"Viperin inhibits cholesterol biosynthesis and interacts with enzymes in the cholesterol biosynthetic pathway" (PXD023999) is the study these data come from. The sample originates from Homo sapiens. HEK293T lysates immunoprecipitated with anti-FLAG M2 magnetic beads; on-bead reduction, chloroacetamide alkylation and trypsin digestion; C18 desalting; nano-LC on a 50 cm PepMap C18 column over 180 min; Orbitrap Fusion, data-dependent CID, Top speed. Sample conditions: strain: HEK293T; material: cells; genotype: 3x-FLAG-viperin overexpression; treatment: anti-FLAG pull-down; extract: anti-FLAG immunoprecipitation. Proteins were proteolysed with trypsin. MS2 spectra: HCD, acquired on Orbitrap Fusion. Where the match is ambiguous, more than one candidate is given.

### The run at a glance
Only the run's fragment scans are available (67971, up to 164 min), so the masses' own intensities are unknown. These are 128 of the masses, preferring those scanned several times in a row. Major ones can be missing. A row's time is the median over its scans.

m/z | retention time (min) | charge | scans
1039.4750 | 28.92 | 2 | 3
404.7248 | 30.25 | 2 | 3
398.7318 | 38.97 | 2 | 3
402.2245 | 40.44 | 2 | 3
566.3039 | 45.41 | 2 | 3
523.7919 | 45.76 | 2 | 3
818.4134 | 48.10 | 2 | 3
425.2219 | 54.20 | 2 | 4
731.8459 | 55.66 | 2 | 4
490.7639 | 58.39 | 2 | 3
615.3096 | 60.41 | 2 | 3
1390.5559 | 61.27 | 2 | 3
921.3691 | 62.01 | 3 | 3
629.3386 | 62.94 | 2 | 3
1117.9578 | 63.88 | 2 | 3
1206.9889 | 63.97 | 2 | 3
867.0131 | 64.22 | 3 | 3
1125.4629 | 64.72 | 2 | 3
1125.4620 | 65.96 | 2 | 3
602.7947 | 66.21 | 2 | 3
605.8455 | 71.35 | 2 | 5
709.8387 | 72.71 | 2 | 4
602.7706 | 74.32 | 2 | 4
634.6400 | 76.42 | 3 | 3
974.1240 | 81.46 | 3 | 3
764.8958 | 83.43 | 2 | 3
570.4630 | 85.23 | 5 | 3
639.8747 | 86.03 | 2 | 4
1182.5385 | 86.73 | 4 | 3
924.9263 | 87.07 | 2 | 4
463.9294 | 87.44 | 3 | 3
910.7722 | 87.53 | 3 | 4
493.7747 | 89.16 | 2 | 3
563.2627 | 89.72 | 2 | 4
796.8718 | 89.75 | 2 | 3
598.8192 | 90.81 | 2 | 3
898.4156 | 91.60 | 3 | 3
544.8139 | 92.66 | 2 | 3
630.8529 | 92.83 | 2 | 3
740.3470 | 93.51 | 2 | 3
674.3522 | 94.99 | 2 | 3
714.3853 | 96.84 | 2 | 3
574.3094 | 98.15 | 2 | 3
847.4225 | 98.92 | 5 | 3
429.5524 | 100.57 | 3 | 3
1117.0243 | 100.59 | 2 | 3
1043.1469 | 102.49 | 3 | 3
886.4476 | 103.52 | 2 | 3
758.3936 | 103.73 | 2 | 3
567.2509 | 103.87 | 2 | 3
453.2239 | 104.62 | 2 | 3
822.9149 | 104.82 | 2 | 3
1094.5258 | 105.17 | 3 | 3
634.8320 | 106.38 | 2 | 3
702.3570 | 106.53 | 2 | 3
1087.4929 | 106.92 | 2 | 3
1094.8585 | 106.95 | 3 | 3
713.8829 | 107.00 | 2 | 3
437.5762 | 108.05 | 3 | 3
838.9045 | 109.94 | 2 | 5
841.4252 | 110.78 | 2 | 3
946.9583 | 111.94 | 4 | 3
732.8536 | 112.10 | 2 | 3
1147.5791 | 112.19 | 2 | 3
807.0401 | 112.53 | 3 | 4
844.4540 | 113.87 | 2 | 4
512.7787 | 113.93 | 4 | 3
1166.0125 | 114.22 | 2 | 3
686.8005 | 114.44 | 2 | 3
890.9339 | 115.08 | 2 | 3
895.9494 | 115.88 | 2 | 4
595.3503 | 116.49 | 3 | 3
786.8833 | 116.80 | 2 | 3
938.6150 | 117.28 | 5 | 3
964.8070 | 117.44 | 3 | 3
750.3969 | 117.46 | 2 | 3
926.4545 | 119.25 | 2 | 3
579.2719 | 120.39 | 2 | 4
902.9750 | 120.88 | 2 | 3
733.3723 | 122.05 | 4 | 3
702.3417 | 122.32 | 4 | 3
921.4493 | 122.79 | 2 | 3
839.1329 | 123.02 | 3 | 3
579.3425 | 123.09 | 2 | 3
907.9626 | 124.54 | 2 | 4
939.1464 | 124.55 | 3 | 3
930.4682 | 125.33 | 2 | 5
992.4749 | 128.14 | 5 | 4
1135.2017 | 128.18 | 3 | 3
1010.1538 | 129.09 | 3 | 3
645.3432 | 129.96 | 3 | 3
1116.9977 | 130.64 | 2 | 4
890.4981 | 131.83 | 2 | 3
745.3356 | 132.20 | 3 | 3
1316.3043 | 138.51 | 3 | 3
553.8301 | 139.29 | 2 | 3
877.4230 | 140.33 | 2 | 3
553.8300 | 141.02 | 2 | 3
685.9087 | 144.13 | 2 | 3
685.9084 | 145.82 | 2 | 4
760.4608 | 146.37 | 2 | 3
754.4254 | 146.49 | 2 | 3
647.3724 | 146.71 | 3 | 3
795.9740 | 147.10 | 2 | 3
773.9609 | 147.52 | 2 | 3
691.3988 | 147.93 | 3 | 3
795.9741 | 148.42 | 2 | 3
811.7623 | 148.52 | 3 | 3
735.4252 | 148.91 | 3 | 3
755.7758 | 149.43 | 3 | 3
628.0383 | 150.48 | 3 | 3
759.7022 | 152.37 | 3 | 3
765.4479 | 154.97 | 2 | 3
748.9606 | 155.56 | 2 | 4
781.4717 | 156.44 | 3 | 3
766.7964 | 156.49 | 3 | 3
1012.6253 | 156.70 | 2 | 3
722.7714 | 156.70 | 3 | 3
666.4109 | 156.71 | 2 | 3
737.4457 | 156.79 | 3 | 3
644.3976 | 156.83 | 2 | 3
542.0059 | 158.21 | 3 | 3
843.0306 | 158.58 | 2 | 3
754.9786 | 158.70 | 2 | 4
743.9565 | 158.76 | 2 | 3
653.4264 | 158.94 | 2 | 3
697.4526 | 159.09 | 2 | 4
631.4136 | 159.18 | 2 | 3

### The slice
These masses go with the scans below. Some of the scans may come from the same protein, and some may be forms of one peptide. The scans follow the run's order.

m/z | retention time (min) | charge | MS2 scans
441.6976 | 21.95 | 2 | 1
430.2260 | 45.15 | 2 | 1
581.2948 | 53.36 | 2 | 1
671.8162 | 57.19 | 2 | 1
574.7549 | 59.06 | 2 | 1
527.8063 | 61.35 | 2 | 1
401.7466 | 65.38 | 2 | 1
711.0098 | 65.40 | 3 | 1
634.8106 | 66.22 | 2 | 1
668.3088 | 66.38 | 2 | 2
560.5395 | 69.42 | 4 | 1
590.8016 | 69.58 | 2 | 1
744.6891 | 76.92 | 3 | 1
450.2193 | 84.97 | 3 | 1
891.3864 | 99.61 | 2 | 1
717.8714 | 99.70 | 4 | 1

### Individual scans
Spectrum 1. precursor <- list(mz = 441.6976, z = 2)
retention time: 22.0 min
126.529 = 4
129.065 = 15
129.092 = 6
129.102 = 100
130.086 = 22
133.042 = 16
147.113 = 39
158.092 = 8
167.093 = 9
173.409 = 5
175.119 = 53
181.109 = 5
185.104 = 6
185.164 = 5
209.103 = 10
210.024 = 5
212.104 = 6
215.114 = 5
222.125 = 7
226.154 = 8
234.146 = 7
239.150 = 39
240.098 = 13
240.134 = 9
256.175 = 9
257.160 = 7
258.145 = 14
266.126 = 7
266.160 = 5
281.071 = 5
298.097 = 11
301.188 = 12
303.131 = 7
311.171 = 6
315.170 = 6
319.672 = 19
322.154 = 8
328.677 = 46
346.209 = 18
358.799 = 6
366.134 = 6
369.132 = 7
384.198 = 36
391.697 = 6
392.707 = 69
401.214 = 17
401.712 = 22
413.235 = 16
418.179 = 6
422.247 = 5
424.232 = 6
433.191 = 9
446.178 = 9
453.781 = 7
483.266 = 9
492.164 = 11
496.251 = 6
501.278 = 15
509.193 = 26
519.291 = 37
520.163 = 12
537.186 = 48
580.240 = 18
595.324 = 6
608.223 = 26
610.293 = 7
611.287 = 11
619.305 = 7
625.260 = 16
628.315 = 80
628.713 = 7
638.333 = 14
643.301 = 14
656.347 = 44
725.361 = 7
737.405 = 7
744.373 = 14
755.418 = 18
Proposed sequence: [Gln->pyro-Glu]-QQC[Carbamidomethyl]HAQK (99%)
From: Carboxymethylenebutenolidase homolog (CMBL, Q96DG6)
Assignments:
y1	147.113
y3	346.209
y4	483.266
y5	643.301
y5++	322.154
b2	240.098
b4	537.186
b5	608.223
y1-H2O	129.102
y1-NH3	130.086
y2-H2O	257.160
y2-NH3	258.145
b4-NH3	520.163
a2	212.104
a4	509.193
parent-NH3++	433.191
Imm-C(cam)	133.042

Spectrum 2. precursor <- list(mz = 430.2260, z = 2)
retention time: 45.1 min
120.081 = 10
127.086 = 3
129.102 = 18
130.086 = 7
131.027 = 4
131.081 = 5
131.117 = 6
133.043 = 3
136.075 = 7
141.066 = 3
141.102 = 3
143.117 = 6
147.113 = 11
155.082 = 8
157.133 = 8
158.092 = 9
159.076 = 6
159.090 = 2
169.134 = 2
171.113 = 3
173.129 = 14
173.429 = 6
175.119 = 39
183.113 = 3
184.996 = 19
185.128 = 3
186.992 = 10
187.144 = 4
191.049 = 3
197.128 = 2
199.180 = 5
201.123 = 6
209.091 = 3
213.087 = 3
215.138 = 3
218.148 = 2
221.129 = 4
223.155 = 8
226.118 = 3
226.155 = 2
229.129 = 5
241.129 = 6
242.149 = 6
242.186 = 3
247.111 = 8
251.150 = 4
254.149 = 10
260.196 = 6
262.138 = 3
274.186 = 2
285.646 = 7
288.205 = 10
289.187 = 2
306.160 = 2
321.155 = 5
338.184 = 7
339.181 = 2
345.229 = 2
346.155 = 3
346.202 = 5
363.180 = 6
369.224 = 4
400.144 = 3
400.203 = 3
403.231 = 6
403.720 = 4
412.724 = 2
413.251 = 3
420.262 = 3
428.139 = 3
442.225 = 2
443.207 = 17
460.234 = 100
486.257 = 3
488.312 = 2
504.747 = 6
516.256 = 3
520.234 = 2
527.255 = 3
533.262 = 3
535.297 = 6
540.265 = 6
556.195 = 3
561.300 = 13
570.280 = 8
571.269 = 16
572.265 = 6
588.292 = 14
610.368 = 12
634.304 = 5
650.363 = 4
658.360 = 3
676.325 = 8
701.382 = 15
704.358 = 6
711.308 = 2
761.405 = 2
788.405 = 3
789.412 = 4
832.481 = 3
Proposed sequence: ASLQPGMR (99%)
From: Unhealthy ribosome biogenesis protein 2 homolog (URB2, Q14146)
Assignments:
y1	175.119
y2	306.160
y3	363.180
y4	460.234
y5	588.292
y6	701.382
y7	788.405
b2	159.076
y1-NH3	158.092
y3-NH3	346.155
y4-H2O	442.225
y4-NH3	443.207
y5-NH3	571.269
b2-H2O	141.066
b3-H2O	254.149
a2	131.081

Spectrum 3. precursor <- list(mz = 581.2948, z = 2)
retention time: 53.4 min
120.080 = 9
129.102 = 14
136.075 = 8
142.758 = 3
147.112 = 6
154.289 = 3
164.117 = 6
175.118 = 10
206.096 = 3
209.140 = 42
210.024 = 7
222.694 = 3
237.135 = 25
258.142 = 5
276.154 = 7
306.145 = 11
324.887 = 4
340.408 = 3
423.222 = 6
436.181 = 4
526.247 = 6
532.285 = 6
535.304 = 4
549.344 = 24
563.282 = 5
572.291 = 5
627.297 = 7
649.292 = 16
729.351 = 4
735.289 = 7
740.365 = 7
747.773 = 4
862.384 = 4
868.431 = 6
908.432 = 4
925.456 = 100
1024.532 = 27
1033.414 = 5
Proposed sequence: HVGQLTGMYR (99%)
From: Pre-mRNA-processing-splicing factor 8 (PRPF8, Q6P2Q9)
Assignments:
y1	175.118
y4	526.247
y5	627.297
y6	740.365
y7	868.431
y8	925.456
y9	1024.532
b2	237.135
b5	535.304
y8-NH3	908.432
a2	209.140
parent-H2O++	572.291
Imm-Y	136.075

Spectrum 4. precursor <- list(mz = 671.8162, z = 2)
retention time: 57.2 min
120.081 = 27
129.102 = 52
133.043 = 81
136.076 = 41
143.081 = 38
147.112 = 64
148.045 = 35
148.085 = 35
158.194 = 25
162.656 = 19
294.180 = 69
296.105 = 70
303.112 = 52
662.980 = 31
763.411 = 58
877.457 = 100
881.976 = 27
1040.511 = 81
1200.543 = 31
Proposed sequence: AAC[Carbamidomethyl]YNNQQVFK (99%)
From: Squalene synthase (FDFT1, P37268)
Assignments:
y1	147.112
y2	294.180
y6	763.411
y7	877.457
y8	1040.511
y9	1200.543
b2	143.081
b3	303.112
y1-H2O	129.102
Imm-F	120.081
Imm-C(cam)	133.043
Imm-Y	136.076

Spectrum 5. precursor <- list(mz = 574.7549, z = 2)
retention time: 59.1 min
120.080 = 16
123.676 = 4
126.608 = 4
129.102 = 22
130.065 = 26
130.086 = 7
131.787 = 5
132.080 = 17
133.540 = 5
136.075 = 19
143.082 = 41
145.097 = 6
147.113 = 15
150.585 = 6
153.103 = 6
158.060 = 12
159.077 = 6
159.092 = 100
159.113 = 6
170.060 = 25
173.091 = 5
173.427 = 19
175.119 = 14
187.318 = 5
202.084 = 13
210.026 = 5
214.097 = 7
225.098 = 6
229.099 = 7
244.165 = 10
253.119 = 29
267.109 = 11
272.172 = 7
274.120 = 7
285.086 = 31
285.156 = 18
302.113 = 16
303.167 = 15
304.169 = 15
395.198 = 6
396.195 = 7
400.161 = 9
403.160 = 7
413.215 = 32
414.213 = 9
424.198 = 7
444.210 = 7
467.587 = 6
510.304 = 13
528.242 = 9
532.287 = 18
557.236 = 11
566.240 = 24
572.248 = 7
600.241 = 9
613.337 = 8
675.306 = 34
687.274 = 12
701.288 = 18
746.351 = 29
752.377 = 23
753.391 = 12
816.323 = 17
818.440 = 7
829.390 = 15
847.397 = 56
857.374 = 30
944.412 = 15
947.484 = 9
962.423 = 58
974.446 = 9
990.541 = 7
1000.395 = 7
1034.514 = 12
Proposed sequence: WDTAFDHEK (99%)
From: DNA mismatch repair protein Msh6 (MSH6, P52701)
Assignments:
y1	147.113
y3	413.215
y4	528.242
y5	675.306
y6	746.351
y7	847.397
y7++	424.198
y8	962.423
b2	302.113
b3	403.160
y1-H2O	129.102
y1-NH3	130.086
y3-H2O	395.198
y3-NH3	396.195
y7-H2O	829.390
y8-H2O	944.412
a2	274.120
parent-NH3++	566.240
int TA-CO	145.097
int TA	173.091
int HE	267.109
int FDH	400.161
Imm-F	120.080
Imm-W	159.092

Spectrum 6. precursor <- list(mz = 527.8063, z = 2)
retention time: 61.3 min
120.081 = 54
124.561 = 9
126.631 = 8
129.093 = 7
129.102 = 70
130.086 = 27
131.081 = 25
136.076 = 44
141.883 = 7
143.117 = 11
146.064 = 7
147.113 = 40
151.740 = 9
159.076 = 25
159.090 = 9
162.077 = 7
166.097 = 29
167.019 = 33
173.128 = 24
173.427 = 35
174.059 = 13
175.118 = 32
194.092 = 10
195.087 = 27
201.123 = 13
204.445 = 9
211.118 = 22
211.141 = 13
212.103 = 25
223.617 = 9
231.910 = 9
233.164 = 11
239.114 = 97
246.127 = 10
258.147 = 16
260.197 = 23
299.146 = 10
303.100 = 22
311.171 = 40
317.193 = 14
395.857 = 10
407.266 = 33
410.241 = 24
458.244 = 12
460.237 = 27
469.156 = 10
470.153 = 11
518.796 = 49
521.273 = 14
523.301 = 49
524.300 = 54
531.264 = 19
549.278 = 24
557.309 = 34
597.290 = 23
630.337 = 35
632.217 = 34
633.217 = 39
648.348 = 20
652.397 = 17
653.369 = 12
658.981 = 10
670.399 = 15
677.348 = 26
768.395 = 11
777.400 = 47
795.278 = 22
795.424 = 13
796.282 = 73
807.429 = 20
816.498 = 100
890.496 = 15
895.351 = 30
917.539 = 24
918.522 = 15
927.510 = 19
Proposed sequence: HTPNVVFIK (99%)
From: Pre-mRNA-processing-splicing factor 8 (PRPF8, Q6P2Q9)
Assignments:
y1	147.113
y2	260.197
y3	407.266
y7	816.498
y8	917.539
b2	239.114
b5	549.278
b6	648.348
y1-H2O	129.102
y1-NH3	130.086
b5-H2O	531.264
b6-H2O	630.337
b7-H2O	777.400
b8-H2O	890.496
a2	211.118
parent-H2O++	518.796
int PNV	311.171
int PNVV	410.241
int PNVVF	557.309
Imm-F	120.081

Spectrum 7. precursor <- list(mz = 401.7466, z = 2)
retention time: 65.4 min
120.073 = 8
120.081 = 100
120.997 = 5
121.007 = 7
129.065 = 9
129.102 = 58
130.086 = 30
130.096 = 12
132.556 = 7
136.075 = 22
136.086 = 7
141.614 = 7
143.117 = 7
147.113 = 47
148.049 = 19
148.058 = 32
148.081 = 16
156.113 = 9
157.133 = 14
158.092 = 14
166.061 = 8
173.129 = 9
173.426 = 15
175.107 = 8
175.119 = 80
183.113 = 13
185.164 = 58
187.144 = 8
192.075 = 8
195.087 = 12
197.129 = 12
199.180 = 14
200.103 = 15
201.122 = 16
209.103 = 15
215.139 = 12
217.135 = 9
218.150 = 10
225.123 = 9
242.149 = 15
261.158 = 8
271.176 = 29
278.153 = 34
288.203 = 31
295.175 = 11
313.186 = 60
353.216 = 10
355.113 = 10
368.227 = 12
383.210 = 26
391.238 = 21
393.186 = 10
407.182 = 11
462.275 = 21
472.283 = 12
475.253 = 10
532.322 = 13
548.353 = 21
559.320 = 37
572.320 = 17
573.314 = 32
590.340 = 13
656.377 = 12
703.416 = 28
Proposed sequence: VLQALMK (99%)
From: Structural maintenance of chromosomes protein 6 (SMC6, Q96SB8)
Assignments:
y1	147.113
y2	278.153
y3	391.238
y4	462.275
y5	590.340
y6	703.416
b6	656.377
y1-H2O	129.102
y1-NH3	130.086
y5-NH3	573.314
a2	185.164
int LQA	313.186

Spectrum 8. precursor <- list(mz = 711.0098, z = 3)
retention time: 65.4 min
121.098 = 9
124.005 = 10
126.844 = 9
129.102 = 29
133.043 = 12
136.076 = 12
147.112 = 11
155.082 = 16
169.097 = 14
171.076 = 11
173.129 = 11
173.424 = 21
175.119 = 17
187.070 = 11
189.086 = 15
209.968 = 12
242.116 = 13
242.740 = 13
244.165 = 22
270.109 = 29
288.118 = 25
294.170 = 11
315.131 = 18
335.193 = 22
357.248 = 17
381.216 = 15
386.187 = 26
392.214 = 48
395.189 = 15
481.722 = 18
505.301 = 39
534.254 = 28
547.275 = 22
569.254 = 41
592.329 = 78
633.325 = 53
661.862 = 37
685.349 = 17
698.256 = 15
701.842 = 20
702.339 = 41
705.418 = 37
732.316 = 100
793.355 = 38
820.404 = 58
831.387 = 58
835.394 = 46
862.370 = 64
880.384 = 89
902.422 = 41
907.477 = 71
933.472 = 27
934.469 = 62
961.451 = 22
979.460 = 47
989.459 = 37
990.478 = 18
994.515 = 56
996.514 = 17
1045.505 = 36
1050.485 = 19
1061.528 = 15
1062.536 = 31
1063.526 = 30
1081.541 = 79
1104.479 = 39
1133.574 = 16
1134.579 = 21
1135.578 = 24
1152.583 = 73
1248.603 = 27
Proposed sequence: KGSSSSVC[Carbamidomethyl]SVASSSDISLGSTK (99%)
From: E3 ubiquitin-protein ligase HECTD1 (HECTD1, Q9ULT8)
Assignments:
y1	147.112
y3	335.193
y4	392.214
y5	505.301
y6	592.329
y7	705.418
y9	907.477
y10	994.515
y11	1081.541
y12	1152.583
b6	534.254
b7	633.325
b8	793.355
b9	880.384
b10	979.460
b11	1050.485
b12++	569.254
y1-H2O	129.102
y11-H2O	1063.526
y12-H2O	1134.579
b2-NH3	169.097
b9-H2O	862.370
b10-H2O	961.451
b10-NH3++	481.722
int ST-H2O	171.076
int ST	189.086
Imm-C(cam)	133.043
y12-H2O isotope	1135.578
Likely co-fragmented peptide: ATDAQLC[Carbamidomethyl]LESSPK, 2+, precursor 710.34. Ions: y2 244.165, b3 288.118, y5 547.275, y8 933.472, y9 1061.528

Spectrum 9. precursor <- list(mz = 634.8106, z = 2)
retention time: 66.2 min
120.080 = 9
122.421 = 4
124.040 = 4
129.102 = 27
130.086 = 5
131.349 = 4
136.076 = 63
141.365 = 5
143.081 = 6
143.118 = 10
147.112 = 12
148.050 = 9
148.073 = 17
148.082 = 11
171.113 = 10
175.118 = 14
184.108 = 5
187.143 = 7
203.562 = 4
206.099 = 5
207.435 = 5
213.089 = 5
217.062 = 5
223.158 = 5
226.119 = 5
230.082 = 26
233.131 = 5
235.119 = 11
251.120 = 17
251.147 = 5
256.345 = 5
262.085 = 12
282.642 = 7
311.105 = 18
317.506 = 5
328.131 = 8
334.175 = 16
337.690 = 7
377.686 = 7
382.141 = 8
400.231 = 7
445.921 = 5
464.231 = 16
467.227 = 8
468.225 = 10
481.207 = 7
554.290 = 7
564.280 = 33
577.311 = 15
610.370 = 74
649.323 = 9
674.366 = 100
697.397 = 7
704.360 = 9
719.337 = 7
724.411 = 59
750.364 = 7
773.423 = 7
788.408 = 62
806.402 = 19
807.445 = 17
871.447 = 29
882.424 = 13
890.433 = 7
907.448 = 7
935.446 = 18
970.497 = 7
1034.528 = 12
Proposed sequence: VAYM[Oxidation]NPIAM[Oxidation]AR (99%)
From: Protein FAM133B (FAM133B, Q5BKY9) (or a close relative)
Assignments:
y1	175.118
y4	464.231
y5	577.311
y6	674.366
y6++	337.690
y7	788.408
y8	935.446
y8++	468.225
b2	171.113
b3	334.175
b4	481.207
y4-CH4SO	400.231
y6-CH4SO	610.370
y7-CH4SO	724.411
y8-CH4SO	871.447
a2	143.118
int AYM[Oxidation]	382.141
Imm-Y	136.076
Likely co-fragmented peptide: KM[Oxidation]QQENMKPQEQLTLEPYER, 4+, precursor 634.81. Ions: y3 467.227, y4 564.280, y6 806.402, y7 907.448

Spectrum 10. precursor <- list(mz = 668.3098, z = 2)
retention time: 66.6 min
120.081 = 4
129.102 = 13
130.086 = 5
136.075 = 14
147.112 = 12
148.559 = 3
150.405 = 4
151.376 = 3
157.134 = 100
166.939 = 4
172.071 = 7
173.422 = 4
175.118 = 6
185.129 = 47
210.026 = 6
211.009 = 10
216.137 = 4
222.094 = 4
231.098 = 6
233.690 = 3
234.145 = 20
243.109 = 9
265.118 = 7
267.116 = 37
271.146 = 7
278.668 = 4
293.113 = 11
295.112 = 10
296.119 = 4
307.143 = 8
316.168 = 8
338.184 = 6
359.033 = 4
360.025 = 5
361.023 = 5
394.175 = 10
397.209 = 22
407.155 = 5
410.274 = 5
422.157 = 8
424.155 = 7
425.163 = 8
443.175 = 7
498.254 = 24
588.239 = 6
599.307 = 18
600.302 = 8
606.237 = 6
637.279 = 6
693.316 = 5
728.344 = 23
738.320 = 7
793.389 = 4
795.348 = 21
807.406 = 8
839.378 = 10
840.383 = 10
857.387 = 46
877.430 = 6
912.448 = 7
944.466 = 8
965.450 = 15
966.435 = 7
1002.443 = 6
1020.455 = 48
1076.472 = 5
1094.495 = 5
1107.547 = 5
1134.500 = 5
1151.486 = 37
Proposed sequence: AIMYEETTYSK (99%)
From: DNA mismatch repair protein Msh6 (MSH6, P52701)
Assignments:
y1	147.112
y2	234.145
y3	397.209
y4	498.254
y5	599.307
y6	728.344
y7	857.387
y8	1020.455
y9	1151.486
b2	185.129
b3	316.168
y1-H2O	129.102
y1-NH3	130.086
y2-H2O	216.137
y7-H2O	839.378
y8-H2O	1002.443
a2	157.134
int ET	231.098
int TY	265.118
int MY-CO	267.116
int YE	293.113
int MY	295.112
int YEE	422.157
int MYE	424.155
Imm-Y	136.075
y7-H2O isotope	840.383

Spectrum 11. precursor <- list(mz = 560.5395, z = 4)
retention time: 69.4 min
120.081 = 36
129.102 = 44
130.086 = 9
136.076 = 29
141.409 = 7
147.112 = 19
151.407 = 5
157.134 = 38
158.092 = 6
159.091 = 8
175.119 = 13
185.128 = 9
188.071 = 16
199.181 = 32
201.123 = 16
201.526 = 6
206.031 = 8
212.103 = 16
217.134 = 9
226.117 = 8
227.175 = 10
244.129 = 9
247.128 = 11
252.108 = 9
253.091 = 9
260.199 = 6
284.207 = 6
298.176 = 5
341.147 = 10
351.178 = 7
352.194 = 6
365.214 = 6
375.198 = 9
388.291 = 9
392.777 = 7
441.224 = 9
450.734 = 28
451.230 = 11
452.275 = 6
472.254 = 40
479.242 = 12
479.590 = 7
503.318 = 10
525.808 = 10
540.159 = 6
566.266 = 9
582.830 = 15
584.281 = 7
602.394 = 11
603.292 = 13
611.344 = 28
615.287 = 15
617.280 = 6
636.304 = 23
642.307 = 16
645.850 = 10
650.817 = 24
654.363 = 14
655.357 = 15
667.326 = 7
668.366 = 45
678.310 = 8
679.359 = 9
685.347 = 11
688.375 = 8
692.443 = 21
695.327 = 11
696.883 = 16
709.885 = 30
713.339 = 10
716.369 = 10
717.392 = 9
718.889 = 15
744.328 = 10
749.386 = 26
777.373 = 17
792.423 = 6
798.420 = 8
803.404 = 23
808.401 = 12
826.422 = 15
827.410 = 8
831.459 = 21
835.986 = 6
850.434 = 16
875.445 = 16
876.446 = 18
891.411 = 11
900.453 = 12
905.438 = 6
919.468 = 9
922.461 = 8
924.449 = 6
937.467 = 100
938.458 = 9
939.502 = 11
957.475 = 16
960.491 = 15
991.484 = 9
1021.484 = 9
Proposed sequence: ILVNHQSFPNEENDVDKIK (99%)
From: Ras-related protein Rab-32 (RAB32, Q13637)
Assignments:
y1	147.112
y2	260.199
y3	388.291
y4	503.318
y5	602.394
y7	831.459
y8	960.491
y11++	650.817
b2	227.175
b7	792.423
b8	939.502
y1-H2O	129.102
y1-NH3	130.086
y11-NH3++	642.307
y15-H2O++	891.411
b6-NH3	688.375
b8-NH3	922.461
a2	199.181
Imm-F	120.081

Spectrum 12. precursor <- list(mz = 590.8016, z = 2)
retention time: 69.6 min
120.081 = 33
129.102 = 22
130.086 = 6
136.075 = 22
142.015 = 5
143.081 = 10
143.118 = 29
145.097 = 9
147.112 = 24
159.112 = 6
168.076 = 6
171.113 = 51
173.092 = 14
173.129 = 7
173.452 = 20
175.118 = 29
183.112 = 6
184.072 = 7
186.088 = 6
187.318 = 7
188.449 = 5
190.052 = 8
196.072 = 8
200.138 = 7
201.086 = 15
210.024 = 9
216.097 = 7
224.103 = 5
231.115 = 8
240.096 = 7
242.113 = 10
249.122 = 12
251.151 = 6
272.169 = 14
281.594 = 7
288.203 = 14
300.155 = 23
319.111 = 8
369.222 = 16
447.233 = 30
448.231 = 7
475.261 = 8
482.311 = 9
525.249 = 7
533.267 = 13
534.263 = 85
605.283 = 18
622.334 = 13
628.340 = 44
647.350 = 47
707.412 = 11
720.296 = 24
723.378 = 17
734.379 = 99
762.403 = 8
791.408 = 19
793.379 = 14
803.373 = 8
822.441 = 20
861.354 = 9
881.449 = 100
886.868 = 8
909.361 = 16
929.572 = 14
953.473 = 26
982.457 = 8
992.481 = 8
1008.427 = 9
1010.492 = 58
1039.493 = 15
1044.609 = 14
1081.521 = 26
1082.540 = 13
Proposed sequence: VAEFSLSGSQR (99%)
From: Unhealthy ribosome biogenesis protein 2 homolog (URB2, Q14146)
Assignments:
y1	175.118
y4	447.233
y8	881.449
y9	1010.492
y10	1081.521
b2	171.113
b3	300.155
b5	534.263
b6	647.350
b7	734.379
b8	791.408
y9-H2O	992.481
a2	143.118
int AE-CO	173.092
int AE	201.086
int SQ	216.097
Imm-F	120.081

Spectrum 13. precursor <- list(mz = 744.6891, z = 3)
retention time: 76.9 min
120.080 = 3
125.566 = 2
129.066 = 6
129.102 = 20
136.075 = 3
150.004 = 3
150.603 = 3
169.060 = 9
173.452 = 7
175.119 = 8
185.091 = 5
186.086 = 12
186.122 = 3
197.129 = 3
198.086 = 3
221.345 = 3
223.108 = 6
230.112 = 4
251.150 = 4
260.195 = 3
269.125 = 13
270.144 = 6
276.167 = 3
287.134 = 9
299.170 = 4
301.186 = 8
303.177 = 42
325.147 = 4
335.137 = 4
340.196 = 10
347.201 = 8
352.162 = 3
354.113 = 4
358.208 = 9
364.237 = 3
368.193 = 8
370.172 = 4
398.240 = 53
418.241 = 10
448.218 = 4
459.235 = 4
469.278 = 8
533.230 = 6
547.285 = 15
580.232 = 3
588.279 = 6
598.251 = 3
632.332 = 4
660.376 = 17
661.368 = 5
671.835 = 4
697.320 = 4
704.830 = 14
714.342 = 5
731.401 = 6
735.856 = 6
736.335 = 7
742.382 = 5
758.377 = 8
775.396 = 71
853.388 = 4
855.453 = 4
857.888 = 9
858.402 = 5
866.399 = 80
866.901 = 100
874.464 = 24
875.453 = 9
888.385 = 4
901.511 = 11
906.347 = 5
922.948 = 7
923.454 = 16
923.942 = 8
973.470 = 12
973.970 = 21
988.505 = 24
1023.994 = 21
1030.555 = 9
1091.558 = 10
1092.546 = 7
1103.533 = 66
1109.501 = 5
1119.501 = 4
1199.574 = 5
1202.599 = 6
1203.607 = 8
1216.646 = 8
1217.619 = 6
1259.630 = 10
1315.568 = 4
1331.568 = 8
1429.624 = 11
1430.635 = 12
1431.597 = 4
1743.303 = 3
Proposed sequence: GQTTLPFRPVTQEEDDDQR (99%)
From: Structural maintenance of chromosomes protein 6 (SMC6, Q96SB8)
Assignments:
y1	175.119
y2	303.177
y4	533.230
y7	906.347
y11	1331.568
y14++	866.399
y15++	922.948
y16++	973.470
y17++	1023.994
b2	186.086
b3	287.134
y14-NH3++	857.888
b2-NH3	169.060
b3-H2O	269.125
b4-H2O	370.172
Imm-F	120.080
y14++ isotope	866.901
y16++ isotope	973.970
Likely co-fragmented peptide: AGTGVDNVDLEAATR, 2+, precursor 744.87. Ions: b2 129.066, b3 230.112, y2 276.167, y3 347.201, y4 418.241, y5 547.285, b8 714.342, y7 775.396, y8 874.464, y9 988.505, y10 1103.533, y11 1202.599

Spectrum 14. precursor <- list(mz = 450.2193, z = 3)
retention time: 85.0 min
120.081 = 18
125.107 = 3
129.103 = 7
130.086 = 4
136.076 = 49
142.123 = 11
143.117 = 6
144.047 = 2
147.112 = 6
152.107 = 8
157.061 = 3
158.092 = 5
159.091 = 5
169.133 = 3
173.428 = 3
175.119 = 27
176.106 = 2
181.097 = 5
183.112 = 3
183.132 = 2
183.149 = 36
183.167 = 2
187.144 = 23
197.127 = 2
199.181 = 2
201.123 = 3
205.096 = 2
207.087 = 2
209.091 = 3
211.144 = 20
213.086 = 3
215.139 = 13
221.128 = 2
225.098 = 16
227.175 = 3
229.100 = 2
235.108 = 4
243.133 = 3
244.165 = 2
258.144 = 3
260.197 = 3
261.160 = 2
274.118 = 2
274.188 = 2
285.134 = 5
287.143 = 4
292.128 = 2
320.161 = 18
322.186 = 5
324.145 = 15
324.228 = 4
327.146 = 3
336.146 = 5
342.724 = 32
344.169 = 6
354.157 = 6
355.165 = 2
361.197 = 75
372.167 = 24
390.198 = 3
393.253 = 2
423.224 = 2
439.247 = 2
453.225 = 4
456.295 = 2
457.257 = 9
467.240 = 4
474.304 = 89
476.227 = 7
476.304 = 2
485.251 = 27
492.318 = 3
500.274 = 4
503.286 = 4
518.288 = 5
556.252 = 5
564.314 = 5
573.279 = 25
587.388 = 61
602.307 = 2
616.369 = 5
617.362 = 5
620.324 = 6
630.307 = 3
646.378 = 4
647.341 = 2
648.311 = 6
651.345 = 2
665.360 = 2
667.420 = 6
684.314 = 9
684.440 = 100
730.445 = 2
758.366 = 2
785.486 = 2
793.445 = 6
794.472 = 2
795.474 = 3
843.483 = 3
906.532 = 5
Proposed sequence: HSFLYQPDWR (99%)
From: Squalene synthase (FDFT1, P37268)
Assignments:
y1	175.119
y2	361.197
y3	476.227
y4	573.279
y4++	287.143
b2	225.098
b3	372.167
b4	485.251
b5	648.311
y1-NH3	158.092
y4-NH3	556.252
y5-NH3	684.314
b2-H2O	207.087
b3-H2O	354.157
b4-H2O	467.240
b5-H2O	630.307
b6-H2O	758.366
a3	344.169
a4	457.257
Imm-F	120.081
Imm-Y	136.076
Imm-W	159.091

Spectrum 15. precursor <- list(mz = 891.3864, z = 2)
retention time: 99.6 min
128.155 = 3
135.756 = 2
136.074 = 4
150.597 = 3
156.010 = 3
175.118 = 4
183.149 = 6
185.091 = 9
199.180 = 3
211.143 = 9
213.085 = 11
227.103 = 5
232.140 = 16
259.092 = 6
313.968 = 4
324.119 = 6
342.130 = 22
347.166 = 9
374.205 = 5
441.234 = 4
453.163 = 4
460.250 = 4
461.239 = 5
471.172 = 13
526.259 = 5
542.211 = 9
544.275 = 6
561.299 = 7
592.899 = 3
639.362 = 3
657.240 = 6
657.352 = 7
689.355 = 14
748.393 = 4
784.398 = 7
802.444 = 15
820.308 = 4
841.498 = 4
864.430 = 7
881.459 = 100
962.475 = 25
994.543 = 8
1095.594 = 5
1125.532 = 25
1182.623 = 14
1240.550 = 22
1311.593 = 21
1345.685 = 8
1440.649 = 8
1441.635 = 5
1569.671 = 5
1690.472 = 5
Proposed sequence: DPEEADYC[Carbamidomethyl]IQTLDGR (99%)
From: 17S U2 SnRNP complex component HTATSF1 (HTATSF1, O43719)
Assignments:
y1	175.118
y2	232.140
y3	347.166
y4	460.250
y5	561.299
y6	689.355
y7	802.444
y8	962.475
y9	1125.532
y10	1240.550
y11	1311.593
y12	1440.649
y13	1569.671
b2	213.085
b3	342.130
b4	471.172
b5	542.211
b6	657.240
b7	820.308
y5-NH3	544.275
b3-H2O	324.119
b4-H2O	453.163
a2	185.091
int PE	227.103
int EE	259.092
Imm-Y	136.074

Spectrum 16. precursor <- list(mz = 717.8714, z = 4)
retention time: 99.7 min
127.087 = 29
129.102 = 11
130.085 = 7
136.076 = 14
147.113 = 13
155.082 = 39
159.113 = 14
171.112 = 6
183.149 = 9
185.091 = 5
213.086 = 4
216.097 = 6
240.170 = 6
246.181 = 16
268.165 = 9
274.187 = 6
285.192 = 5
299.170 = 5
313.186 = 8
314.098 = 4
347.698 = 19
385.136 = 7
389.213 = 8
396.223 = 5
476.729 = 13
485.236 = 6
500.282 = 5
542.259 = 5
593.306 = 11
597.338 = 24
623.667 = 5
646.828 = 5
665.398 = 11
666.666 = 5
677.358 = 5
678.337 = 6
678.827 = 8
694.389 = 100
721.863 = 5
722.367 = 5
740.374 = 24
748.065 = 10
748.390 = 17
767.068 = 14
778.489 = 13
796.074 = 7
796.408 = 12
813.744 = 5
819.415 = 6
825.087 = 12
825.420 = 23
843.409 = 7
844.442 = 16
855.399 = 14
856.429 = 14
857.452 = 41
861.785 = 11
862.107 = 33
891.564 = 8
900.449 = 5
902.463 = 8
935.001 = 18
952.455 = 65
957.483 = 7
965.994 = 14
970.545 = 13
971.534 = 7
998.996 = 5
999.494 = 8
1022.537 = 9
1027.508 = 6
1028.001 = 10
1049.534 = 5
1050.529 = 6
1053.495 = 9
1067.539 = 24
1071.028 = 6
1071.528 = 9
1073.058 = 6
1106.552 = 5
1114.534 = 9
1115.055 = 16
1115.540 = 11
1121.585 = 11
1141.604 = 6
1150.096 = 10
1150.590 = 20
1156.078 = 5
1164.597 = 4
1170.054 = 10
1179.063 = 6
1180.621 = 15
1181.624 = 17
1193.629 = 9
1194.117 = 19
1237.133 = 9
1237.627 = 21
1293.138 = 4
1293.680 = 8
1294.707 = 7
Proposed sequence: GPIQSSGPTIQDYLNRPRPTWEEVK (99%)
From: Protein FAM133B (FAM133B, Q5BKY9)
Assignments:
y1	147.113
y2	246.181
y9	1141.604
y13++	844.442
y15++	965.994
y16++	1022.537
y17++	1073.058
y18++	1121.585
y18+++	748.065
y19++	1150.096
y19+++	767.068
y20++	1193.629
y20+++	796.074
y21++	1237.133
y21+++	825.087
b2	155.082
b3	268.165
b4	396.223
b9	825.420
y1-H2O	129.102
y1-NH3	130.085
y8-NH3	1027.508
y15-NH3++	957.483
b11-NH3	1049.534
a2	127.087
a3	240.170
Imm-Y	136.076
y20+++ isotope	796.408
b11-NH3 isotope	1050.529
y19++ isotope	1150.590
y21++ isotope	1237.627
Likely co-fragmented peptide: IGGDAATTVNNSTPDFGFGGQK, 3+, precursor 718.67. Ions: b2 171.112, y4 389.213, b6 485.236, y6 593.306, y7 740.374, y8 855.399, b10 900.449, y9 952.455, y10 1053.495

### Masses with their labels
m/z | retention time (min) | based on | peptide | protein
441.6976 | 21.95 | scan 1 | [Gln->pyro-Glu]-QQC[Carbamidomethyl]HAQK | CMBL
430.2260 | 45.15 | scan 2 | ASLQPGMR | URB2
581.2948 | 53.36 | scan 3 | HVGQLTGMYR | PRPF8
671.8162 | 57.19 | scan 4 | AAC[Carbamidomethyl]YNNQQVFK | FDFT1
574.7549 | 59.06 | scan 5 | WDTAFDHEK | MSH6
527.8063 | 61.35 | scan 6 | HTPNVVFIK | PRPF8
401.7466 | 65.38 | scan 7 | VLQALMK | SMC6
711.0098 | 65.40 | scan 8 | KGSSSSVC[Carbamidomethyl]SVASSSDISLGSTK | HECTD1
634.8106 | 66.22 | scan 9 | VAYM[Oxidation]NPIAM[Oxidation]AR | FAM133B (or a close relative)
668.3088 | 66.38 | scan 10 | AIMYEETTYSK | MSH6
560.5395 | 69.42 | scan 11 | ILVNHQSFPNEENDVDKIK | RAB32
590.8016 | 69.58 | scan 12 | VAEFSLSGSQR | URB2
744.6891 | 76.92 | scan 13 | GQTTLPFRPVTQEEDDDQR | SMC6
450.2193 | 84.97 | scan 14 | HSFLYQPDWR | FDFT1
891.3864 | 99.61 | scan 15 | DPEEADYC[Carbamidomethyl]IQTLDGR | HTATSF1
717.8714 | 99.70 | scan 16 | GPIQSSGPTIQDYLNRPRPTWEEVK | FAM133B

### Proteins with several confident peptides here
- Scans 2 and 12: 2 peptides of Unhealthy ribosome biogenesis protein 2 homolog (URB2, Q14146). These scans cover residues 107-117 and 1491-1498 of its 1524 residues.
- Scans 3 and 6: 2 peptides of Pre-mRNA-processing-splicing factor 8 (PRPF8, Q6P2Q9). These scans cover residues 333-341 and 584-593 of its 2335 residues.
- Scans 4 and 14: 2 peptides of Squalene synthase (FDFT1, P37268). These scans cover residues 101-110 and 301-311 of its 417 residues.
- Scans 5 and 10: 2 peptides of DNA mismatch repair protein Msh6 (MSH6, P52701). These scans cover residues 842-852 and 912-920 of its 1360 residues.
- Scans 7 and 13: 2 peptides of Structural maintenance of chromosomes protein 6 (SMC6, Q96SB8). These scans cover residues 544-550 and 1073-1091 of its 1091 residues.
- Scans 9 and 16: 2 peptides of Protein FAM133B (FAM133B, Q5BKY9). These scans cover residues 8-18 and 21-45 of its 247 residues. 1 of the peptides could also come from a close relative.